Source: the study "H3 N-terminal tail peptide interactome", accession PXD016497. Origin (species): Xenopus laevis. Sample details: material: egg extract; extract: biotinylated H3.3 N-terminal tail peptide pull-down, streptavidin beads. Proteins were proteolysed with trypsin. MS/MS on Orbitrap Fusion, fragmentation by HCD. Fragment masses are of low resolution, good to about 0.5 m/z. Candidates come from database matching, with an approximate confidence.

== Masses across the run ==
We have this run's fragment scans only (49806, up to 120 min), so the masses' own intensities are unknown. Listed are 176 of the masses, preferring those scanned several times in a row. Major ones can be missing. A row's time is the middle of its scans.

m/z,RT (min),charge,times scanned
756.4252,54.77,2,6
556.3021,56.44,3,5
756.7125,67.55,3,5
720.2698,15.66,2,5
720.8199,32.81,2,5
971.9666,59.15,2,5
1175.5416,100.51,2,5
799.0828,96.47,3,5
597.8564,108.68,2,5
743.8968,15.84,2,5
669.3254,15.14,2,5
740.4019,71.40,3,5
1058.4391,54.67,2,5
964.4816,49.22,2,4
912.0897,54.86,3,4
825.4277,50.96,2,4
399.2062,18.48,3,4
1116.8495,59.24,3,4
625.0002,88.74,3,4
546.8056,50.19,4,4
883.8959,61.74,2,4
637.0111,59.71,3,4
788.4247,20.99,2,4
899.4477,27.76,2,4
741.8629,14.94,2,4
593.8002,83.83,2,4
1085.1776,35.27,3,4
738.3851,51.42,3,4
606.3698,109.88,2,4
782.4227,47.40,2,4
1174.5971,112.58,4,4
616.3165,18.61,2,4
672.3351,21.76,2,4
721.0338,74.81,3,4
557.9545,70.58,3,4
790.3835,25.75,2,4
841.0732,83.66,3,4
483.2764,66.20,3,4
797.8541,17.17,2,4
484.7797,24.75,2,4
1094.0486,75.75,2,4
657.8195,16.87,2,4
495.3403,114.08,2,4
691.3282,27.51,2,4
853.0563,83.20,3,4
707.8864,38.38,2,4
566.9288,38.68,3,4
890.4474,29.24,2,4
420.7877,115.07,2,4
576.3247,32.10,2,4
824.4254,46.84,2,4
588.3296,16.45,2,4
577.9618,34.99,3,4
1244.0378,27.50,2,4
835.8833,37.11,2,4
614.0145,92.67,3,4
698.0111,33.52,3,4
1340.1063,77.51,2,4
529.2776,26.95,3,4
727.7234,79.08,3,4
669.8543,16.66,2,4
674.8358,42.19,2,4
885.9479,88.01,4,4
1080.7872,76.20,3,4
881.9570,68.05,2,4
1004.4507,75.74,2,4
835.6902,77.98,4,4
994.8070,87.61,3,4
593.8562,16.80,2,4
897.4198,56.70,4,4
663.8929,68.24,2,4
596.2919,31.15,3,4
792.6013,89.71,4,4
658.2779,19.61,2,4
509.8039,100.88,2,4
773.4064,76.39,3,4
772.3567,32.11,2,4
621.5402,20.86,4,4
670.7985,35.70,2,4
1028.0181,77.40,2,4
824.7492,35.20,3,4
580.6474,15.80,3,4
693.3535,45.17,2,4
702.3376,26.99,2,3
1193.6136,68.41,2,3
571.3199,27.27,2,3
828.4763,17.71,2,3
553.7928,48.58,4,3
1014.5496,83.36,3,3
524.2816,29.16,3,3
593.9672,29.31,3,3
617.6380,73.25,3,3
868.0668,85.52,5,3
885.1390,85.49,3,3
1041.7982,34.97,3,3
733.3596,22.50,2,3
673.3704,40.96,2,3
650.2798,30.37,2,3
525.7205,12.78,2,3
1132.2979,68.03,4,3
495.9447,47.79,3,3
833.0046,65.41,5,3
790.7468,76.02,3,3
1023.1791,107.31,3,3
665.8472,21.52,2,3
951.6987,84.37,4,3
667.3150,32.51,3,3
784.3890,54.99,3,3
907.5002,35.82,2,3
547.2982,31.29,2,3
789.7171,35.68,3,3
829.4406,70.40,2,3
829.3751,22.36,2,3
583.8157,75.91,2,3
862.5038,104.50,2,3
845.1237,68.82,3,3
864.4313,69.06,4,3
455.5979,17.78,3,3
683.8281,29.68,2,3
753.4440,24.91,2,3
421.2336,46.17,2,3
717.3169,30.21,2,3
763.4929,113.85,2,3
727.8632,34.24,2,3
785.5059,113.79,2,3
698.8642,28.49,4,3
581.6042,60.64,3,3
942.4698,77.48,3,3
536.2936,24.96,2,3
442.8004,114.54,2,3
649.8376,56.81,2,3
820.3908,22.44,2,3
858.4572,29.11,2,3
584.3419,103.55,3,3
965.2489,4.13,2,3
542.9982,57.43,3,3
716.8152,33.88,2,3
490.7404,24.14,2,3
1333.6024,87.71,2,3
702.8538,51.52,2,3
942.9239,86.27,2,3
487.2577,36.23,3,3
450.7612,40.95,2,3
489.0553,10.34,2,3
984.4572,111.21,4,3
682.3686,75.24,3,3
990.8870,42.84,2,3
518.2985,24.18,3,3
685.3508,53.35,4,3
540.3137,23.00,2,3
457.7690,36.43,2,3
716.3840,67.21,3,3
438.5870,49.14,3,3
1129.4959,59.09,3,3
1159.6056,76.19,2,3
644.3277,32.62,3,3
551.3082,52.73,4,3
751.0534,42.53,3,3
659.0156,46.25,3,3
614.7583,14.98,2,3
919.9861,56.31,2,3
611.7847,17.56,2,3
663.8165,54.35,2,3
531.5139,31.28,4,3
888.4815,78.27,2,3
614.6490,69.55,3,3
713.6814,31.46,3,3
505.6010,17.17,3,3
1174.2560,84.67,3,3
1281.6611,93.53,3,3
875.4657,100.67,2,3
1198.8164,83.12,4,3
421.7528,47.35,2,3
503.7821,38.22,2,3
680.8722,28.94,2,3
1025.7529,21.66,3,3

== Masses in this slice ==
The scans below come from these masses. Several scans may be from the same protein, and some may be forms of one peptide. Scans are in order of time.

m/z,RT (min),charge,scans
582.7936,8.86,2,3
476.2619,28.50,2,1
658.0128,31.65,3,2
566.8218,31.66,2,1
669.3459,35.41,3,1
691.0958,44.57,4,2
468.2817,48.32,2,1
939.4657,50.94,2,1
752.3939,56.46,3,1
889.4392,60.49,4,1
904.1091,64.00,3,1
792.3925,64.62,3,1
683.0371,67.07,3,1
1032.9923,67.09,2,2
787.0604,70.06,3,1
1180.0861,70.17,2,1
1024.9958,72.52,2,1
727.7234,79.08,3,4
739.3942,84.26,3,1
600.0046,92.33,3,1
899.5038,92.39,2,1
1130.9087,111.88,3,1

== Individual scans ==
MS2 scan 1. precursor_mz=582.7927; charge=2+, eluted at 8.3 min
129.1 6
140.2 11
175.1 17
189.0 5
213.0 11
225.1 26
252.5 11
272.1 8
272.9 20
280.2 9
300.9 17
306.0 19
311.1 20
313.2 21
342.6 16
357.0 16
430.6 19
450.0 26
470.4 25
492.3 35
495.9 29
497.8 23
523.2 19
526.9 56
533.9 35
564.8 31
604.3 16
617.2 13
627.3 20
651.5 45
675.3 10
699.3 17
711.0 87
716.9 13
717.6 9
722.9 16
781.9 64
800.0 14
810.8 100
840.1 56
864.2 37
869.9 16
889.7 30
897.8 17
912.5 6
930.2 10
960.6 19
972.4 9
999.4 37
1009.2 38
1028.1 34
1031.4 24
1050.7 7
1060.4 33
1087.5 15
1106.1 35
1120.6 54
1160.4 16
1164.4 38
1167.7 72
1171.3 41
Peptide: no peptide assigned

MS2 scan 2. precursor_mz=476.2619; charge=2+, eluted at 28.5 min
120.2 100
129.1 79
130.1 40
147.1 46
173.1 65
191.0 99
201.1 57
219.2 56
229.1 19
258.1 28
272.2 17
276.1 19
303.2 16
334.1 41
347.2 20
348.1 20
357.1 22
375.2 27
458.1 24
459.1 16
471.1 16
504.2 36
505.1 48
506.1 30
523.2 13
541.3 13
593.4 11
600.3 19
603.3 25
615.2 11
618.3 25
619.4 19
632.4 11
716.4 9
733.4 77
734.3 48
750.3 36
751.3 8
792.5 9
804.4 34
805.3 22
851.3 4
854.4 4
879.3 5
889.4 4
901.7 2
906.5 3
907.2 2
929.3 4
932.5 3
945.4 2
Peptide: FADIGTTVK (confident)
From: Uridine 5'-monophosphate synthase (umps.L, Q640C3)
Explained peaks: a2 = 191.0, y1-H2O = 129.1, y7 = 733.4, b2-H2O = 201.1, b2 = 219.2, y5 = 505.1, y1 = 147.1, b3 = 334.1, b5 = 504.2, y8 = 804.4, y6 = 618.3, y3 = 347.2, y6-H2O = 600.3, y2-NH3 = 229.1, y7-NH3 = 716.4

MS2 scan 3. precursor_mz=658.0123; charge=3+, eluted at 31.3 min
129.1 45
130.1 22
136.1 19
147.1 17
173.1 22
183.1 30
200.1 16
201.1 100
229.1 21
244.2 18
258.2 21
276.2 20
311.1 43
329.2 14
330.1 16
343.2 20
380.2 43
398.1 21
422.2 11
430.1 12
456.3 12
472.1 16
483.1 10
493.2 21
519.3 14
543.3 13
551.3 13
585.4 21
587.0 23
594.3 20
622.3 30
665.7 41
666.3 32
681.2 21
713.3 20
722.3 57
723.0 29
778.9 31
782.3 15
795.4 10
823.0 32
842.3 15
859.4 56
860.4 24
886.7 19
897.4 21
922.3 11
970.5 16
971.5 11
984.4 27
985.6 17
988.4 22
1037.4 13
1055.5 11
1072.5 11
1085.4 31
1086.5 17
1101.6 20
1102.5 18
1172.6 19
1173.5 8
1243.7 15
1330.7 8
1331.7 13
Peptide: EAQSLISAAIEPDKKDEK (confident)
From: RRM domain-containing protein (XELAEV_18022953mg, A0A974HP86)
Explained peaks: b2 = 201.1, y13²⁺ = 722.3, y7 = 859.4, y1-H2O = 129.1, b3-H2O = 311.1, y12²⁺ = 665.7, y14²⁺ = 778.9, y11²⁺ = 622.3, b2-H2O = 183.1, b10 = 984.4, y7 13C = 860.4, y10²⁺ = 587.0, y8 = 988.4, a2 = 173.1, b10²⁺ = 493.2, b4-H2O = 398.1, y2 = 276.2, y9 = 1101.6, y16²⁺ = 886.7, y10 = 1172.6, y1 = 147.1, b10 13C = 985.6, y8-H2O = 970.5, y7-NH3 = 842.3, y11 = 1243.7, b8-H2O or b15-H2O²⁺ = 782.3, y4 = 519.3, b3 = 329.2, y9²⁺ = 551.3, y7²⁺ = 430.1, y17²⁺ = 922.3, y8-H2O 13C = 971.5, y12 = 1330.7, y10 13C = 1173.5

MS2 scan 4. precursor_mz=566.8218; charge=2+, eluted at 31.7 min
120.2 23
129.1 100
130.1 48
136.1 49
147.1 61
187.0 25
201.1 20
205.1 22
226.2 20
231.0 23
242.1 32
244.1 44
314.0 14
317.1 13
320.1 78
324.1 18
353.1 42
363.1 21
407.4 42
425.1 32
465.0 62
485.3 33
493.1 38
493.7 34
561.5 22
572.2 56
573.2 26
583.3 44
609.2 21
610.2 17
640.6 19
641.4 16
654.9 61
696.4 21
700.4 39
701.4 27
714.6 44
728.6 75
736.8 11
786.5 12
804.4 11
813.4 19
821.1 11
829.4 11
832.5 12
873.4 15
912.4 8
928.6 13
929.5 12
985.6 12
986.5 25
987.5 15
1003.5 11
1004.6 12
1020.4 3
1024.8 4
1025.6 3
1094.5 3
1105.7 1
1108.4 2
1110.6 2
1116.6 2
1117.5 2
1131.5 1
Peptide: FGDLKSPAGLK (confident)
From: Elongation factor 1-beta (eef1b, P30151)
Explained peaks: y1-H2O = 129.1, b3 = 320.1, y9²⁺ = 465.0, y1 = 147.1, y6 = 572.2, y8²⁺ = 407.4, y7 = 700.4, y10²⁺ = 493.1, y5 = 485.3, y2-H2O = 242.1, y6 13C = 573.2, b10 = 986.5, b2-H2O = 187.0, b2 = 205.1, y8 = 813.4, b10 13C = 987.5, b9 = 873.4, y3 = 317.1, y9 = 928.6, y10 = 985.6

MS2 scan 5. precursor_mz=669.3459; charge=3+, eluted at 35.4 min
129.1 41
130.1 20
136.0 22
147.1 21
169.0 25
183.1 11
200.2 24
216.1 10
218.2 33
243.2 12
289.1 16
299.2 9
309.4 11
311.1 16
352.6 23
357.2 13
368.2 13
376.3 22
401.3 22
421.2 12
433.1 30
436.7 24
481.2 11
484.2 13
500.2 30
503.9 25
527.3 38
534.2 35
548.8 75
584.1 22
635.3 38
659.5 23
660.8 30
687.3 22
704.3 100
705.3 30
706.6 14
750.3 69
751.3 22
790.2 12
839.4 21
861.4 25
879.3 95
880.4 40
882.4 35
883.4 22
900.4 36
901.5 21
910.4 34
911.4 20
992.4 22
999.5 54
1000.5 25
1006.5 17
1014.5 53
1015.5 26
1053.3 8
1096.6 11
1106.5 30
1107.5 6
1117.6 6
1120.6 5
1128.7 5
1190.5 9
Peptide: KALGNYGPVNIEDTTGSAAK (confident)
From: Elongation factor 1-beta (eef1b, P30151)
Explained peaks: b7 = 704.3, y9 = 879.3, y8 = 750.3, b10 = 1014.5, y1-H2O = 129.1, y9 13C = 880.4, y7 = 635.3, b9 = 900.4, y6 = 534.2, b9-H2O = 882.4, y2 = 218.2, b7 13C = 705.3, y5 = 433.1, y11 = 1106.5, b10 13C = 1015.5, y9-H2O = 861.4, b2 or y2-H2O = 200.2, b7²⁺ = 352.6, b7-NH3 = 687.3, Y immonium = 136.0, y8 13C = 751.3, y10 = 992.4, y4 = 376.3, b8²⁺ = 401.3, y1 = 147.1, b9 13C = 901.5, y3 = 289.1, b5 = 484.2, b2-NH3 = 183.1, y11 13C = 1107.5

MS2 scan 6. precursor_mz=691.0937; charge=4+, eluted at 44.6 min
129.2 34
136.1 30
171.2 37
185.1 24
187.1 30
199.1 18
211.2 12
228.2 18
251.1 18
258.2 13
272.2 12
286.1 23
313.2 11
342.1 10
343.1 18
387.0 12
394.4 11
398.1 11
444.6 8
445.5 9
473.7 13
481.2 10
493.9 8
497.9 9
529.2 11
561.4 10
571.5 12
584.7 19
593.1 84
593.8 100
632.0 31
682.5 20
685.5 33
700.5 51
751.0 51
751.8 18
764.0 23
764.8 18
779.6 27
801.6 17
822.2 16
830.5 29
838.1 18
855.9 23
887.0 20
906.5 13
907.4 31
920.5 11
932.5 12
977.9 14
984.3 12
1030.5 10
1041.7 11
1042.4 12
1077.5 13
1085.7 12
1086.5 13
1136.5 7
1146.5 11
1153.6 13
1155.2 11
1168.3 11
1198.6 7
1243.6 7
Peptide: VVNAAHSFYNGTTTLPISDEDRTPR (confident)
From: GMP synthase [glutamine-hydrolyzing] (gmps.L, A0A1L8GAB6)
Explained peaks: y13²⁺ = 751.0, y12²⁺ = 700.5, a2 = 171.2, Y immonium = 136.1, y3²⁺ = 187.1, y16²⁺ = 887.0, b2 = 199.1, y14²⁺ = 801.6, b10-NH3 = 1086.5, y19²⁺ or b10-H2O = 1085.7, y2 = 272.2, y18²⁺ = 1042.4, b3 = 313.2, y4 = 529.2, y7²⁺ = 444.6, b12-H2O = 1243.6

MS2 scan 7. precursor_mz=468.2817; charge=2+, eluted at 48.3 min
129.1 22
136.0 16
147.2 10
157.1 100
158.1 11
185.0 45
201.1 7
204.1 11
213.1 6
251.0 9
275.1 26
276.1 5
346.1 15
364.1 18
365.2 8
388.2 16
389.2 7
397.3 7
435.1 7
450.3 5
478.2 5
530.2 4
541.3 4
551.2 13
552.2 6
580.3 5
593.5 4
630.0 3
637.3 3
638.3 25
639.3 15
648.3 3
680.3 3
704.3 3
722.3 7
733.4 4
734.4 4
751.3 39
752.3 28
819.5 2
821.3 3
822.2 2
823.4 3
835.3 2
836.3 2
Peptide: AILSYIAGK (likely); alternatively AILSYLAGK (unlikely)
These differ only by I and L, which have the same mass.
From: glutathione transferase (gsta1.L, A0A8J0V488)
Explained peaks for the first candidate: a2 = 157.1, b2 = 185.0, y7 = 751.3, y3 = 275.1, y6 = 638.3, y1-H2O = 129.1, Y immonium = 136.0, y4 = 388.2, y5 = 551.2, y2 = 204.1, y1 = 147.2, y5 13C = 552.2, b5-H2O = 530.2, y7-H2O = 733.4

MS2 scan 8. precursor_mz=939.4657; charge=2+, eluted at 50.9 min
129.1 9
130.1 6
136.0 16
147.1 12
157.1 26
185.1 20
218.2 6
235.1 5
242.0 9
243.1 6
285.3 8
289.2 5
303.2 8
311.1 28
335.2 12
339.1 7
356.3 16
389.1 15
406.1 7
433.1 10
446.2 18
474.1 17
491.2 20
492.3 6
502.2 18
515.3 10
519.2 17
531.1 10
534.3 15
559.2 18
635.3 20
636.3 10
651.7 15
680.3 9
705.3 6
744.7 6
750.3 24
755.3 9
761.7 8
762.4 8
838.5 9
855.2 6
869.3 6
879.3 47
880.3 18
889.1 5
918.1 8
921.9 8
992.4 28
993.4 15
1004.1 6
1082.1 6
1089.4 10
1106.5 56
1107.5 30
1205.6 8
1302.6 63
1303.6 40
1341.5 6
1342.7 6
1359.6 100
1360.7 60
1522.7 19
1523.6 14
Against scan 5, this peptide measures about 128.10 Da lighter. Shared peaks include that scan's y3, y5, y6, y7, y8, y9, y10 and y11. Moved by the same mass: scan 5's b5 to 356.3 (b4 here).
Peptide: ALGNYGPVNIEDTTGSAAK (confident)
From: Elongation factor 1-beta (eef1b, P30151)
Explained peaks: y14 = 1359.6, y13 = 1302.6, y14 13C = 1360.7, y11 = 1106.5, y9 = 879.3, y13 13C = 1303.6, y11 13C = 1107.5, y10 = 992.4, a2 = 157.1, y8 = 750.3, a5 = 491.2, y7 = 635.3, b2 = 185.1, y15 = 1522.7, y9 13C = 880.3, b5-NH3 = 502.2, b6-NH3 = 559.2, b5 = 519.2, b4 = 356.3, Y immonium = 136.0, y6 = 534.3, y13²⁺ = 651.7, y10 13C = 993.4, y15 13C = 1523.6, y1 = 147.1, y11-NH3 = 1089.4, y5 = 433.1, y7 13C = 636.3, b8-NH3 = 755.3, y17-H2O²⁺ = 838.5, y1-H2O = 129.1, y14²⁺ = 680.3, b3 = 242.0, y12 = 1205.6, y15²⁺ = 761.7, b4-NH3 = 339.1, y2 = 218.2, y14-NH3 = 1342.7, y14-H2O = 1341.5, b9-NH3 = 869.3, y3 = 289.2

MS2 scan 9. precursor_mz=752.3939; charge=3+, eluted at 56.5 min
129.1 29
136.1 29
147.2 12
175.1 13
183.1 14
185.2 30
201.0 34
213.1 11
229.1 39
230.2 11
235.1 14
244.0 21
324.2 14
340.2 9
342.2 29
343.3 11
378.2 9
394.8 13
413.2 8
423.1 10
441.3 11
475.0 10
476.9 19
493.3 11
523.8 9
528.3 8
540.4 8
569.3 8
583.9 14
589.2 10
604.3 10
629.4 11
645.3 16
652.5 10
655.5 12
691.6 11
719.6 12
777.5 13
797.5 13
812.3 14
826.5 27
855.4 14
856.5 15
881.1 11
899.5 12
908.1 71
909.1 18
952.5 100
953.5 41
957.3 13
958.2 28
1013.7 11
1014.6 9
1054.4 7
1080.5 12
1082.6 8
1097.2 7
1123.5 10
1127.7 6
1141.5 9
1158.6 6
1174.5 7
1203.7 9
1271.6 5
Peptide: EVIVYVDDQNKPPLGEGLNR (confident)
From: Nuclear pore complex protein Nup98-Nup96 (nup98l.L, A0A8J1MAR3)
Explained peaks: y9 = 952.5, y16²⁺ = 908.1, y9 13C = 953.5, b2 = 229.1, a2 = 201.0, Y immonium = 136.1, b3 = 342.2, y15²⁺ = 826.5, y9²⁺ = 476.9, y6 = 645.3, b3-H2O = 324.2, y8 = 855.4, y1 = 175.1, y17²⁺ = 957.3, y13²⁺ = 719.6, y10 = 1080.5, b4 = 441.3, b5 = 604.3, b11²⁺ = 652.5, y19-H2O²⁺ = 1054.4, b10-NH3 = 1158.6

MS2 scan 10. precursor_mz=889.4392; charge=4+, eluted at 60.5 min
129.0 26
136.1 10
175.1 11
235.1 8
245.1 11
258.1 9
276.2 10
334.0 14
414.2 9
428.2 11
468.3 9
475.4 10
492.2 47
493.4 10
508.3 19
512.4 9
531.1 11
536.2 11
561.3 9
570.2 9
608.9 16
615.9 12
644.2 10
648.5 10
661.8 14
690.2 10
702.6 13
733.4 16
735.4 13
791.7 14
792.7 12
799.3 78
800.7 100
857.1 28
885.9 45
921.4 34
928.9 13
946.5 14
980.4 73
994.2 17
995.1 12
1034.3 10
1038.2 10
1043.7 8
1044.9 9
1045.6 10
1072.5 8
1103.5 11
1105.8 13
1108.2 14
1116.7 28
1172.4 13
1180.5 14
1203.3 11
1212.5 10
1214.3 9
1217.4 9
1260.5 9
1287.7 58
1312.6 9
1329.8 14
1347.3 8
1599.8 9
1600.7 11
Peptide: AMPHVPSASGSTAQEDFAGLPVGENLKTENTIER isolated at M+1 (probable)
From: UBX domain-containing protein (XELAEV_18046471mg, A0A974BTC9)
Explained peaks: y14²⁺ = 800.7, y16²⁺ = 885.9, b19²⁺ or y17²⁺ = 921.4, y20²⁺ = 1116.7, a5 = 508.3, y21²⁺ = 1180.5, y25-H2O²⁺ or y11-NH3 = 1329.8, b14²⁺ = 661.8, y12²⁺ = 702.6, b5 = 536.2, y9 = 1103.5, y1 = 175.1, y14 = 1599.8, b10²⁺ = 468.3

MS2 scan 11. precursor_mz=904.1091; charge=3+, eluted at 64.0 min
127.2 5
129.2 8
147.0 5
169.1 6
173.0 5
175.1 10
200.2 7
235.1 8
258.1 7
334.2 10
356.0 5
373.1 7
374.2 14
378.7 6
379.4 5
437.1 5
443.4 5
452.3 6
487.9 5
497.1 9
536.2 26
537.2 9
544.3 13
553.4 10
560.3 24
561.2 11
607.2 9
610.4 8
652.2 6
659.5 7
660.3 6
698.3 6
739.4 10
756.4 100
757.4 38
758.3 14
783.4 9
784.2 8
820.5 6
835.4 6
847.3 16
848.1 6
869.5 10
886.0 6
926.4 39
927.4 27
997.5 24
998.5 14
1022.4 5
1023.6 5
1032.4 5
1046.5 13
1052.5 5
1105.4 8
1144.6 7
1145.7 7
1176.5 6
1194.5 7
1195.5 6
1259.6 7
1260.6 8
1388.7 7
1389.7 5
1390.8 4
Peptide: AMPHVPSASGSTAQEDFAGLPVGENLK (confident)
From: UBX domain-containing protein (XELAEV_18046471mg, A0A974BTC9)
Explained peaks: y7 = 756.4, y9 = 926.4, y7 13C = 757.4, y9 13C = 927.4, b5 = 536.2, y5 = 560.3, y10 = 997.5, y10 13C = 998.5, y3 = 374.2, y5 13C = 561.2, y7-NH3 = 739.4, y8 = 869.5, a2 = 175.1, b12-H2O²⁺ = 553.4, b5 13C = 537.2, b12-H2O = 1105.4, y6 = 659.5, y12 = 1259.6, b13 = 1194.5, y11 = 1144.6, y13 = 1388.7, b13 13C = 1195.5, b13-H2O = 1176.5, y7²⁺ = 378.7, y1 = 147.0, b11 = 1022.4, y13 13C = 1389.7, b4 = 437.1

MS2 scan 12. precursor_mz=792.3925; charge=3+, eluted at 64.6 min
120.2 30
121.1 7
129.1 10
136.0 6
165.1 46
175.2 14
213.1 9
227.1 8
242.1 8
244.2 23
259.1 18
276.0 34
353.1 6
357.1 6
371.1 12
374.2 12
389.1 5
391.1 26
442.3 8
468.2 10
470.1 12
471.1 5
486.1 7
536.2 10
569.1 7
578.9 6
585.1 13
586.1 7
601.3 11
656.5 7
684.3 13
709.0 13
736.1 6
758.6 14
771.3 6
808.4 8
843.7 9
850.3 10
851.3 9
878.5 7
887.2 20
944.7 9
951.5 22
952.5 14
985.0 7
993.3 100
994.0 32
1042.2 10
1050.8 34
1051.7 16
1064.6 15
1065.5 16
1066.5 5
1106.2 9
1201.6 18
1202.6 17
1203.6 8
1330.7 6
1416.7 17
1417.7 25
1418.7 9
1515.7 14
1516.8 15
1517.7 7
Peptide: FQDPDSAVVSQHLTNTVFVDR (confident)
From: a variant or close relative of RRM domain-containing protein (XELAEV_18022953mg, A0A974HP86)
Explained peaks: y18²⁺ = 993.3, y19²⁺ = 1050.8, b2 = 276.0, b18²⁺ = 994.0, b3 = 391.1, y8 = 951.5, y16²⁺ = 887.2, b2-NH3 = 259.1, y10 = 1201.6, y12 = 1416.7, y9 = 1064.6, y13 13C = 1516.8, y1 = 175.2, y8 13C = 952.5, y13 = 1515.7, y13²⁺ = 758.6, y12²⁺ = 709.0, b5-H2O = 585.1, b4-H2O = 470.1, b3-NH3 = 374.2, y10²⁺ = 601.3, y7 = 850.3, y4 = 536.2, y15²⁺ = 843.7, y17²⁺ = 944.7, y14²⁺ = 808.4, b5-H2O 13C = 586.1, b11-H2O²⁺ = 578.9, y3 = 389.1

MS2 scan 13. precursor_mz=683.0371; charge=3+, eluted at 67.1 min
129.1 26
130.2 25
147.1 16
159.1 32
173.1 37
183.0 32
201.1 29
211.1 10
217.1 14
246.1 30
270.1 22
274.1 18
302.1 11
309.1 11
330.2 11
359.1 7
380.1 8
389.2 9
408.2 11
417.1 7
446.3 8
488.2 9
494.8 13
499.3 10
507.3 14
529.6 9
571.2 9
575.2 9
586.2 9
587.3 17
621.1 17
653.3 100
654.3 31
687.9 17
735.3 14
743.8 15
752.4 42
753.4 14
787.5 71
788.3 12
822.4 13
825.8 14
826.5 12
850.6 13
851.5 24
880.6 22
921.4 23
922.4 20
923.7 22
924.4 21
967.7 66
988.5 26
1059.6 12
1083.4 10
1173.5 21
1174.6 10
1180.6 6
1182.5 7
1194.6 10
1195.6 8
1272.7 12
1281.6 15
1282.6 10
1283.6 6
Peptide: ISSWSDVVNAHVVPGPGVVK (confident)
From: Uridine 5'-monophosphate synthase (umps.L, Q640C3)
Explained peaks: y7 = 653.3, y16²⁺ = 787.5, y19²⁺ = 967.7, y8 = 752.4, a2 = 173.1, b2-H2O = 183.0, W immonium = 159.1, y7 13C = 654.3, y2 = 246.1, b2 = 201.1, y10 or b9 = 988.5, y1-H2O = 129.1, y9 = 851.5, y17²⁺ = 880.6, b3-H2O = 270.1, y12 = 1173.5, y18²⁺ = 924.4, y12²⁺ = 587.3, y1 = 147.1, y15²⁺ = 743.8, y8 13C = 753.4, y10²⁺ = 494.8, y13 = 1272.7, y11 = 1059.6, y12 13C = 1174.6, y5 = 499.3

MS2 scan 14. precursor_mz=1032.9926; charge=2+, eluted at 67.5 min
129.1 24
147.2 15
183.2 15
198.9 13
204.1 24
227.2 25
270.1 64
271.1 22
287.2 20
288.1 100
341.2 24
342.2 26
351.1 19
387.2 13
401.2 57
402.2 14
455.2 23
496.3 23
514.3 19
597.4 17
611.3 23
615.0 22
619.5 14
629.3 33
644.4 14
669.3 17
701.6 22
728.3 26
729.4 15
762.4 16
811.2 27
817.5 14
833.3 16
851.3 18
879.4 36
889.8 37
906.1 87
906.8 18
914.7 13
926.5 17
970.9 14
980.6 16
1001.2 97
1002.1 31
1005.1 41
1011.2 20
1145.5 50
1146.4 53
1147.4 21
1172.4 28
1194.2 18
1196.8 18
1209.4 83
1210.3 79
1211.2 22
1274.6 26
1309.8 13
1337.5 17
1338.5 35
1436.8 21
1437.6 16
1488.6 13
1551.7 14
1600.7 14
Peptide: SSILLDVKPWDDETDM(ox)GK (confident)
From: Elongation factor 1-beta (eef1b, P30151)
Explained peaks: b3 = 288.1, y10 = 1209.4, y10 13C = 1210.3, b3-H2O = 270.1, b4 = 401.2, y15²⁺ = 889.8, b6 = 629.3, y7 = 811.2, b7 = 728.3, y1-H2O = 129.1, y2 = 204.1, b5-H2O = 496.3, b6-H2O = 611.3, y3 = 351.1, b5 = 514.3, y11 = 1337.5, y11²⁺ = 669.3, y17-H2O²⁺ = 980.6, y14²⁺ = 833.3, y1 or a2 = 147.2, b7 13C = 729.4, y13 = 1551.7, b4 13C = 402.2

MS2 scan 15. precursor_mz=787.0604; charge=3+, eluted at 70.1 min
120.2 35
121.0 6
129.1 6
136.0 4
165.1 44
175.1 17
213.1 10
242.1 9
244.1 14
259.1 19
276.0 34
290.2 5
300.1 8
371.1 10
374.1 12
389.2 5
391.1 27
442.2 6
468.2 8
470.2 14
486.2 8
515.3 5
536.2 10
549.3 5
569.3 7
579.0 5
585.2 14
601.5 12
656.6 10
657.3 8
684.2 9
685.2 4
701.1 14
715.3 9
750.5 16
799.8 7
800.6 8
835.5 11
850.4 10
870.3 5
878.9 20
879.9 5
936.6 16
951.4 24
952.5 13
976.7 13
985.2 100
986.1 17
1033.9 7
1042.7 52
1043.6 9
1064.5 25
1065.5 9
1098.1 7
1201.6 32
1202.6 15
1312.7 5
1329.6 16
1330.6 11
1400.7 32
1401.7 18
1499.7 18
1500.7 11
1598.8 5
Peptide: FQDPDSAVVAQHLTNTVFVDR (confident)
From: RRM domain-containing protein (XELAEV_18022953mg, A0A974HP86)
Explained peaks: y18²⁺ = 985.2, y19²⁺ = 1042.7, F immonium = 120.2, b2 = 276.0, y10 = 1201.6, y12 = 1400.7, b3 = 391.1, y9 = 1064.5, y8 = 951.4, y16²⁺ = 878.9, b2-NH3 = 259.1, y12 13C = 1401.7, y13 = 1499.7, y1 = 175.1, y13²⁺ = 750.5, y11 = 1329.6, y17²⁺ = 936.6, y10 13C = 1202.6, y12²⁺ = 701.1, b5-H2O = 585.2, b4-H2O = 470.2, y8 13C = 952.5, y10²⁺ = 601.5, b3-NH3 = 374.1, y13 13C = 1500.7, y11 13C = 1330.6, y15²⁺ = 835.5, y4 = 536.2, y7 = 850.4, y3-H2O = 371.1, y9 13C = 1065.5, y14²⁺ = 799.8, y2 = 290.2, y3 = 389.2, y14 = 1598.8, y11-NH3 = 1312.7

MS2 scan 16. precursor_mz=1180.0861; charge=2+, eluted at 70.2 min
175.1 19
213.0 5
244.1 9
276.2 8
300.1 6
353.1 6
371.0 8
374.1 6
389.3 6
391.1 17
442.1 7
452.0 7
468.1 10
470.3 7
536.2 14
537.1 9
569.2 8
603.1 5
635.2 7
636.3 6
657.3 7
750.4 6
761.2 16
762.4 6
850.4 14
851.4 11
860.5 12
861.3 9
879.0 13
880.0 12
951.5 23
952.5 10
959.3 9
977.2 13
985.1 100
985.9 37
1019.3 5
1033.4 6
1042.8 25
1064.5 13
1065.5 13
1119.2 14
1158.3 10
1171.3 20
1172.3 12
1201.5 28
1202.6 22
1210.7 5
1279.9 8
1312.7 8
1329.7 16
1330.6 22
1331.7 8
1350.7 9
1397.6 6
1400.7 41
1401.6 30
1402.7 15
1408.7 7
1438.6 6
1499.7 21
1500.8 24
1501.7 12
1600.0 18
The same neutral mass as scan 15, at another charge and at about the same time. Shared peaks include scan 15's y10, y11, y12, y13, y13²⁺, y16²⁺, y18²⁺ and y19²⁺.
Peptide: FQDPDSAVVAQHLTNTVFVDR (confident)
From: RRM domain-containing protein (XELAEV_18022953mg, A0A974HP86)
Explained peaks: y18²⁺ = 985.1, y12 = 1400.7, y12 13C = 1401.6, y10 = 1201.5, y19²⁺ = 1042.8, y13 13C = 1500.8, y8 = 951.5, y10 13C = 1202.6, y13 = 1499.7, precursor-H2O²⁺ = 1171.3, y1 = 175.1, b3 = 391.1, y11 = 1329.7, b7 = 761.2, y4 = 536.2, y7 = 850.4, y9 = 1064.5, y16²⁺ = 879.0, b8 = 860.5, y8 13C = 952.5, b9 = 959.3, b2 = 276.2, y11-NH3 = 1312.7, y3-H2O = 371.0, y5 = 635.2, b13 = 1408.7, b4-H2O = 470.3, y13²⁺ = 750.4, y3 = 389.3, b3-NH3 = 374.1, y19-H2O²⁺ = 1033.4, b5 = 603.1

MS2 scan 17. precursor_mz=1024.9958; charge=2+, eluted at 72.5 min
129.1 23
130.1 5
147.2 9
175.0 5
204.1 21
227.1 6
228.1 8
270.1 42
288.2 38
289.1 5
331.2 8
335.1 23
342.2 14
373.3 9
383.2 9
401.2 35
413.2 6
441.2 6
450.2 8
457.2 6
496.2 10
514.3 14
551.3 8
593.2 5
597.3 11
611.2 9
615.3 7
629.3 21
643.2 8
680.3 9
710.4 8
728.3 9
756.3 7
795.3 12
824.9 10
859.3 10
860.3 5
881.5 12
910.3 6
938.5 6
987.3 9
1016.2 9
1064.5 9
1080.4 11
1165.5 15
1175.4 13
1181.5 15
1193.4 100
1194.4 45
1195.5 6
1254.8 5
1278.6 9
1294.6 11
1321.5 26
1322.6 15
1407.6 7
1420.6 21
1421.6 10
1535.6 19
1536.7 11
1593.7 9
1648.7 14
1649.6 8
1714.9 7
Relative to scan 14, this peptide measures about 15.99 Da lighter. Recurring here: that scan's b3, b4, b5, b6, b7 and y2. Shifted by that mass: scan 14's y3 to 335.1, y7 to 795.3, y10 to 1193.4, y11 to 1321.5, y13 to 1535.6.
Peptide: SSILLDVKPWDDETDMGK (confident)
From: Elongation factor 1-beta (eef1b, P30151)
Explained peaks: y10 = 1193.4, y10 13C = 1194.4, b3-H2O = 270.1, b3 = 288.2, b4 = 401.2, y11 = 1321.5, y1-H2O = 129.1, y3 = 335.1, b6 = 629.3, y2 = 204.1, y12 = 1420.6, y13 = 1535.6, y11 13C = 1322.6, y14 = 1648.7, b5 = 514.3, y10-H2O = 1175.4, y7 = 795.3, y15²⁺ = 881.5, y13 13C = 1536.7, y10²⁺ = 597.3, b5-H2O = 496.2, y14²⁺ = 824.9, y12 13C = 1421.6, y1 = 147.2, b7 = 728.3, y6 = 680.3, b6-H2O = 611.2, b4-H2O = 383.2, a4 = 373.3, precursor-H2O²⁺ = 1016.2, y4 = 450.2, y5 = 551.3, b7-H2O = 710.4, y14 13C = 1649.6, b15 = 1714.9, y8 = 910.3, y16²⁺ = 938.5, b2 = 175.0, b11 = 1254.8

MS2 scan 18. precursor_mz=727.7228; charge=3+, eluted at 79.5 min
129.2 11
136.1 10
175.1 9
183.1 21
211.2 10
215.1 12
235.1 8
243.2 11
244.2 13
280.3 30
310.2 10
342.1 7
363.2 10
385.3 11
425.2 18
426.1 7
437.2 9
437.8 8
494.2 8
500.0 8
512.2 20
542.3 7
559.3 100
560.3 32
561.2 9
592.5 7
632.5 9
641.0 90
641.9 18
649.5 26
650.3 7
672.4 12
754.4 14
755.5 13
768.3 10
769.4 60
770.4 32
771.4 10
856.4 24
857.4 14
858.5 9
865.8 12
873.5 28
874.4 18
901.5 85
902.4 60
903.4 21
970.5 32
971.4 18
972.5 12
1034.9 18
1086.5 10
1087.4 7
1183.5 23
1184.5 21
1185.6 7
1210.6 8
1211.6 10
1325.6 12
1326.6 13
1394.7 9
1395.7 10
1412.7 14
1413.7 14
Peptide: IEELRLFPPDDSPLPVTSR (confident)
From: RRM domain-containing protein (XELAEV_18022953mg, A0A974HP86)
Explained peaks: y5 = 559.3, y12²⁺ = 641.0, b7 = 901.5, b7 13C = 902.4, y7 = 769.4, y7 13C = 770.4, y5 13C = 560.3, y5²⁺ = 280.3, a7 = 873.5, y8 = 856.4, y11 = 1183.5, y11 13C = 1184.5, y18²⁺ = 1034.9, y8 13C = 857.4, b12 = 1412.7, b12 13C = 1413.7, b6 = 754.4, y2-H2O = 244.2, a2 = 215.1, b11 = 1325.6, y6 = 672.4, y7²⁺ = 385.3, b2 or b4²⁺ = 243.2, y3 = 363.2, y10 = 1086.5, y1 = 175.1, b10 = 1210.6, b8²⁺ = 500.0, y11²⁺ = 592.5, y5-NH3 = 542.3, y10 13C = 1087.4

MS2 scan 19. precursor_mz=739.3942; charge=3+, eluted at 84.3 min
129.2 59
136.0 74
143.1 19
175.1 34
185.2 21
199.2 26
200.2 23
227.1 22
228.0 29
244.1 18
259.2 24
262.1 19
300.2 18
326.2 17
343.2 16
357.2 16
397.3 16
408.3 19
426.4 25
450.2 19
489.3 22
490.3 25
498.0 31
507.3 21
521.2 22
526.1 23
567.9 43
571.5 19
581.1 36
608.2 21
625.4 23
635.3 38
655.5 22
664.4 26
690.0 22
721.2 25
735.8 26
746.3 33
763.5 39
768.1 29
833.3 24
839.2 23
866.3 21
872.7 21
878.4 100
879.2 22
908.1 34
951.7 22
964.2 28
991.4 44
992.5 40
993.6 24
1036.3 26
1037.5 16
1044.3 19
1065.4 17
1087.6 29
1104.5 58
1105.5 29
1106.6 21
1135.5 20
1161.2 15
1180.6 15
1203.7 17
Peptide: QVSVLAATNEVLLDQNAQFR (confident)
From: Zinc finger CCCH domain-containing protein 10 (zc3h10.L, A0JPH5)
Explained peaks: y7 = 878.4, y9 = 1104.5, y8 = 991.4, y6 = 763.5, y5 = 635.3, y1 = 175.1, y6-NH3 = 746.3, y9-NH3 = 1087.6, y9 13C = 1105.5, b2 = 228.0, y4 = 521.2, y17²⁺ = 951.7, b10²⁺ = 507.3, y3 = 450.2, y10 = 1203.7

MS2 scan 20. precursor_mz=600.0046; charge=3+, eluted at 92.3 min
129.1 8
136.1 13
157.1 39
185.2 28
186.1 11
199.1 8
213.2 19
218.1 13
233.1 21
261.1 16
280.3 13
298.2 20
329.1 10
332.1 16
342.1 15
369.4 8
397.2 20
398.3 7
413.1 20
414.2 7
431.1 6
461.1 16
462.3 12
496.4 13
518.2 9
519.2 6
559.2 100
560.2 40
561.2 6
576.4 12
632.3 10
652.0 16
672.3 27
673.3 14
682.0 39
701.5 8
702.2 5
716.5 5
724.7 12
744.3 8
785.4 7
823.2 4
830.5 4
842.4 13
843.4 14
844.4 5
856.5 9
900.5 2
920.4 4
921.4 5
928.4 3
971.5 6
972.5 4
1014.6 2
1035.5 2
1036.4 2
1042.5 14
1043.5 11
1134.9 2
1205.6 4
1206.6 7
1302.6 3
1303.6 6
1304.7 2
Peptide: ALIVVPYAEGIIPDEAK (confident)
From: RRM domain-containing protein (XELAEV_18022953mg, A0A974HP86)
Explained peaks: y5 = 559.2, y5 13C = 560.2, a2 = 157.1, b2 = 185.2, y6 = 672.3, b3 = 298.2, b4 = 397.2, y8-NH3²⁺ or y8-H2O²⁺ = 413.1, y12²⁺ = 652.0, y6 13C = 673.3, y10 = 1042.5, y2 = 218.1, y5²⁺ = 280.3, y8 = 842.4, b5 = 496.4, Y immonium = 136.1, y10 13C = 1043.5, y3-H2O = 329.1, b4²⁺ = 199.1, y1-H2O = 129.1, y13²⁺ = 701.5, y7 = 785.4, b4 13C = 398.3, y9 = 971.5, y9 13C = 972.5, y11 = 1205.6, y12 = 1302.6

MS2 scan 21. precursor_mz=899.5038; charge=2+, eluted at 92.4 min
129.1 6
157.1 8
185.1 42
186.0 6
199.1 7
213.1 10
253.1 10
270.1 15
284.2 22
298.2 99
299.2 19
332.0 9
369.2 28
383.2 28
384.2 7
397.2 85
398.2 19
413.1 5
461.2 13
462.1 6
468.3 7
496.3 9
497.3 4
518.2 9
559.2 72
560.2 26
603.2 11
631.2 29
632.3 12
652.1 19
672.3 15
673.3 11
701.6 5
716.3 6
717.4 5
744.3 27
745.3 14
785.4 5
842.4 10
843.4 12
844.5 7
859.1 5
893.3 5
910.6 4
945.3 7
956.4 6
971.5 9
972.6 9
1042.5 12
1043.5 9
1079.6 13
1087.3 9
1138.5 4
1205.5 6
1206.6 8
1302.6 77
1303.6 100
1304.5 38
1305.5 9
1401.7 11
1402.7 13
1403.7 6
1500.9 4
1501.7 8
Same neutral mass as scan 20, at another charge and at about the same time. Shared peaks include that scan's y7, y8, y9, y10, y11, y12, y12²⁺ and y13²⁺.
Peptide: ALIVVPYAEGIIPDEAK (confident)
From: RRM domain-containing protein (XELAEV_18022953mg, A0A974HP86)
Explained peaks: b3 = 298.2, b4 = 397.2, y12 = 1302.6, y5 = 559.2, b2 = 185.1, a4 = 369.2, y5 13C = 560.2, y12²⁺ = 652.1, b4 13C = 398.2, y6 = 672.3, a3 = 270.1, y10 = 1042.5, y13 = 1401.7, y11²⁺ = 603.2, y8 = 842.4, b5 = 496.3, y10 13C = 1043.5, y9 = 971.5, a2 = 157.1, a5 = 468.3, b9 = 956.4, y11 = 1205.5, y1-H2O = 129.1, y7 = 785.4, y13²⁺ = 701.6, b5 13C = 497.3, y14 = 1500.9

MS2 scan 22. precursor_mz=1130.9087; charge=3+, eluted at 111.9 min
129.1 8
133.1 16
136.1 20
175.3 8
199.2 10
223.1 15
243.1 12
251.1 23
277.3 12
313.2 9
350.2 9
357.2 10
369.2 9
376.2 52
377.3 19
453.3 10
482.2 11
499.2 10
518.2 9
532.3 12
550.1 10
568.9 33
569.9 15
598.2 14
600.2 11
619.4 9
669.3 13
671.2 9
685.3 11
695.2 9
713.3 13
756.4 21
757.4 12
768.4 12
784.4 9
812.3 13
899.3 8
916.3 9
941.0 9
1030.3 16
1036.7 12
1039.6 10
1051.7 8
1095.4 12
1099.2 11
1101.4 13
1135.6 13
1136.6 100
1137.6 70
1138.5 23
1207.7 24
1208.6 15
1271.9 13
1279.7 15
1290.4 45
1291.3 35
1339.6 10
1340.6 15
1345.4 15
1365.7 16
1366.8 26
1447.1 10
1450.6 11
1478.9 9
Peptide: SYIEGYVPSQADVAVFDALSAAPPADLFHALR (probable)
From: Elongation factor 1-beta (eef1b, P30151)
Explained peaks: y10 = 1136.6, y10 13C = 1137.6, y25²⁺ = 1290.4, y10²⁺ = 568.9, y11 = 1207.7, b2 = 251.1, y6 = 756.4, Y immonium = 136.1, y13 = 1365.7, a2 = 223.1, y11 13C = 1208.6, b7 = 812.3, b6 = 713.3, y6 13C = 757.4, b5-H2O = 532.3, a6 = 685.3, y26²⁺ = 1339.6, y9 = 1039.6, b5 = 550.1, b6-H2O = 695.2, y14 = 1478.9, a7 = 784.4

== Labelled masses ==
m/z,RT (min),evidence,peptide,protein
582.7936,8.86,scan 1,no label,-
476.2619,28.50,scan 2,FADIGTTVK,umps.L
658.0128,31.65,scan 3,EAQSLISAAIEPDKKDEK,RRM domain-containing protein (A0A974HP86)
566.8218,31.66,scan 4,FGDLKSPAGLK,eef1b
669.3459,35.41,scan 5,KALGNYGPVNIEDTTGSAAK,eef1b
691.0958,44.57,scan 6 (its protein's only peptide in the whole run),VVNAAHSFYNGTTTLPISDEDRTPR,gmps.L (rests on one peptide)
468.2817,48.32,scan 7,AILSYIAGK (I or L uncertain),gsta1.L
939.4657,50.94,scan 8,ALGNYGPVNIEDTTGSAAK,eef1b
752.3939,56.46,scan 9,EVIVYVDDQNKPPLGEGLNR,nup98l.L
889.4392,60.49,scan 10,AMPHVPSASGSTAQEDFAGLPVGENLKTENTIER isolated at M+1,UBX domain-containing protein (A0A974BTC9)
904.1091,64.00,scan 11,AMPHVPSASGSTAQEDFAGLPVGENLK,UBX domain-containing protein (A0A974BTC9)
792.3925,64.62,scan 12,FQDPDSAVVSQHLTNTVFVDR,a variant or close relative of RRM domain-containing protein (A0A974HP86)
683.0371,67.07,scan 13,ISSWSDVVNAHVVPGPGVVK,umps.L
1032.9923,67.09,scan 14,SSILLDVKPWDDETDM(ox)GK,eef1b
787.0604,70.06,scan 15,FQDPDSAVVAQHLTNTVFVDR,RRM domain-containing protein (A0A974HP86)
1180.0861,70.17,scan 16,FQDPDSAVVAQHLTNTVFVDR,RRM domain-containing protein (A0A974HP86)
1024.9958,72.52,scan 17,SSILLDVKPWDDETDMGK,eef1b
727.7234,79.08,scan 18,IEELRLFPPDDSPLPVTSR,RRM domain-containing protein (A0A974HP86)
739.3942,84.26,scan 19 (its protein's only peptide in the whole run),QVSVLAATNEVLLDQNAQFR,zc3h10.L (rests on one peptide)
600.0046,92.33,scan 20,ALIVVPYAEGIIPDEAK,RRM domain-containing protein (A0A974HP86)
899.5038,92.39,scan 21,ALIVVPYAEGIIPDEAK,RRM domain-containing protein (A0A974HP86)
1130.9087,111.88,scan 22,SYIEGYVPSQADVAVFDALSAAPPADLFHALR,eef1b

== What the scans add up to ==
- Scans 2 and 13: 2 peptides of Uridine 5'-monophosphate synthase (umps.L, Q640C3). These scans cover residues 303-311 and 321-340 of its 473 residues.
- Scans 3, 12, 15, 16, 18, 20 and 21: 5 peptides of RRM domain-containing protein (XELAEV_18022953mg, A0A974HP86) or of its close relatives.
- Scans 4, 5, 8, 14, 17 and 22: 5 peptides of Elongation factor 1-beta (eef1b, P30151). These scans cover residues 3-13, 23-54, 74-93 and 142-159 of its 227 residues.
- Scans 10 and 11: 2 peptides of UBX domain-containing protein (XELAEV_18046471mg, A0A974BTC9). These scans cover residues 497-530 of its 559 residues.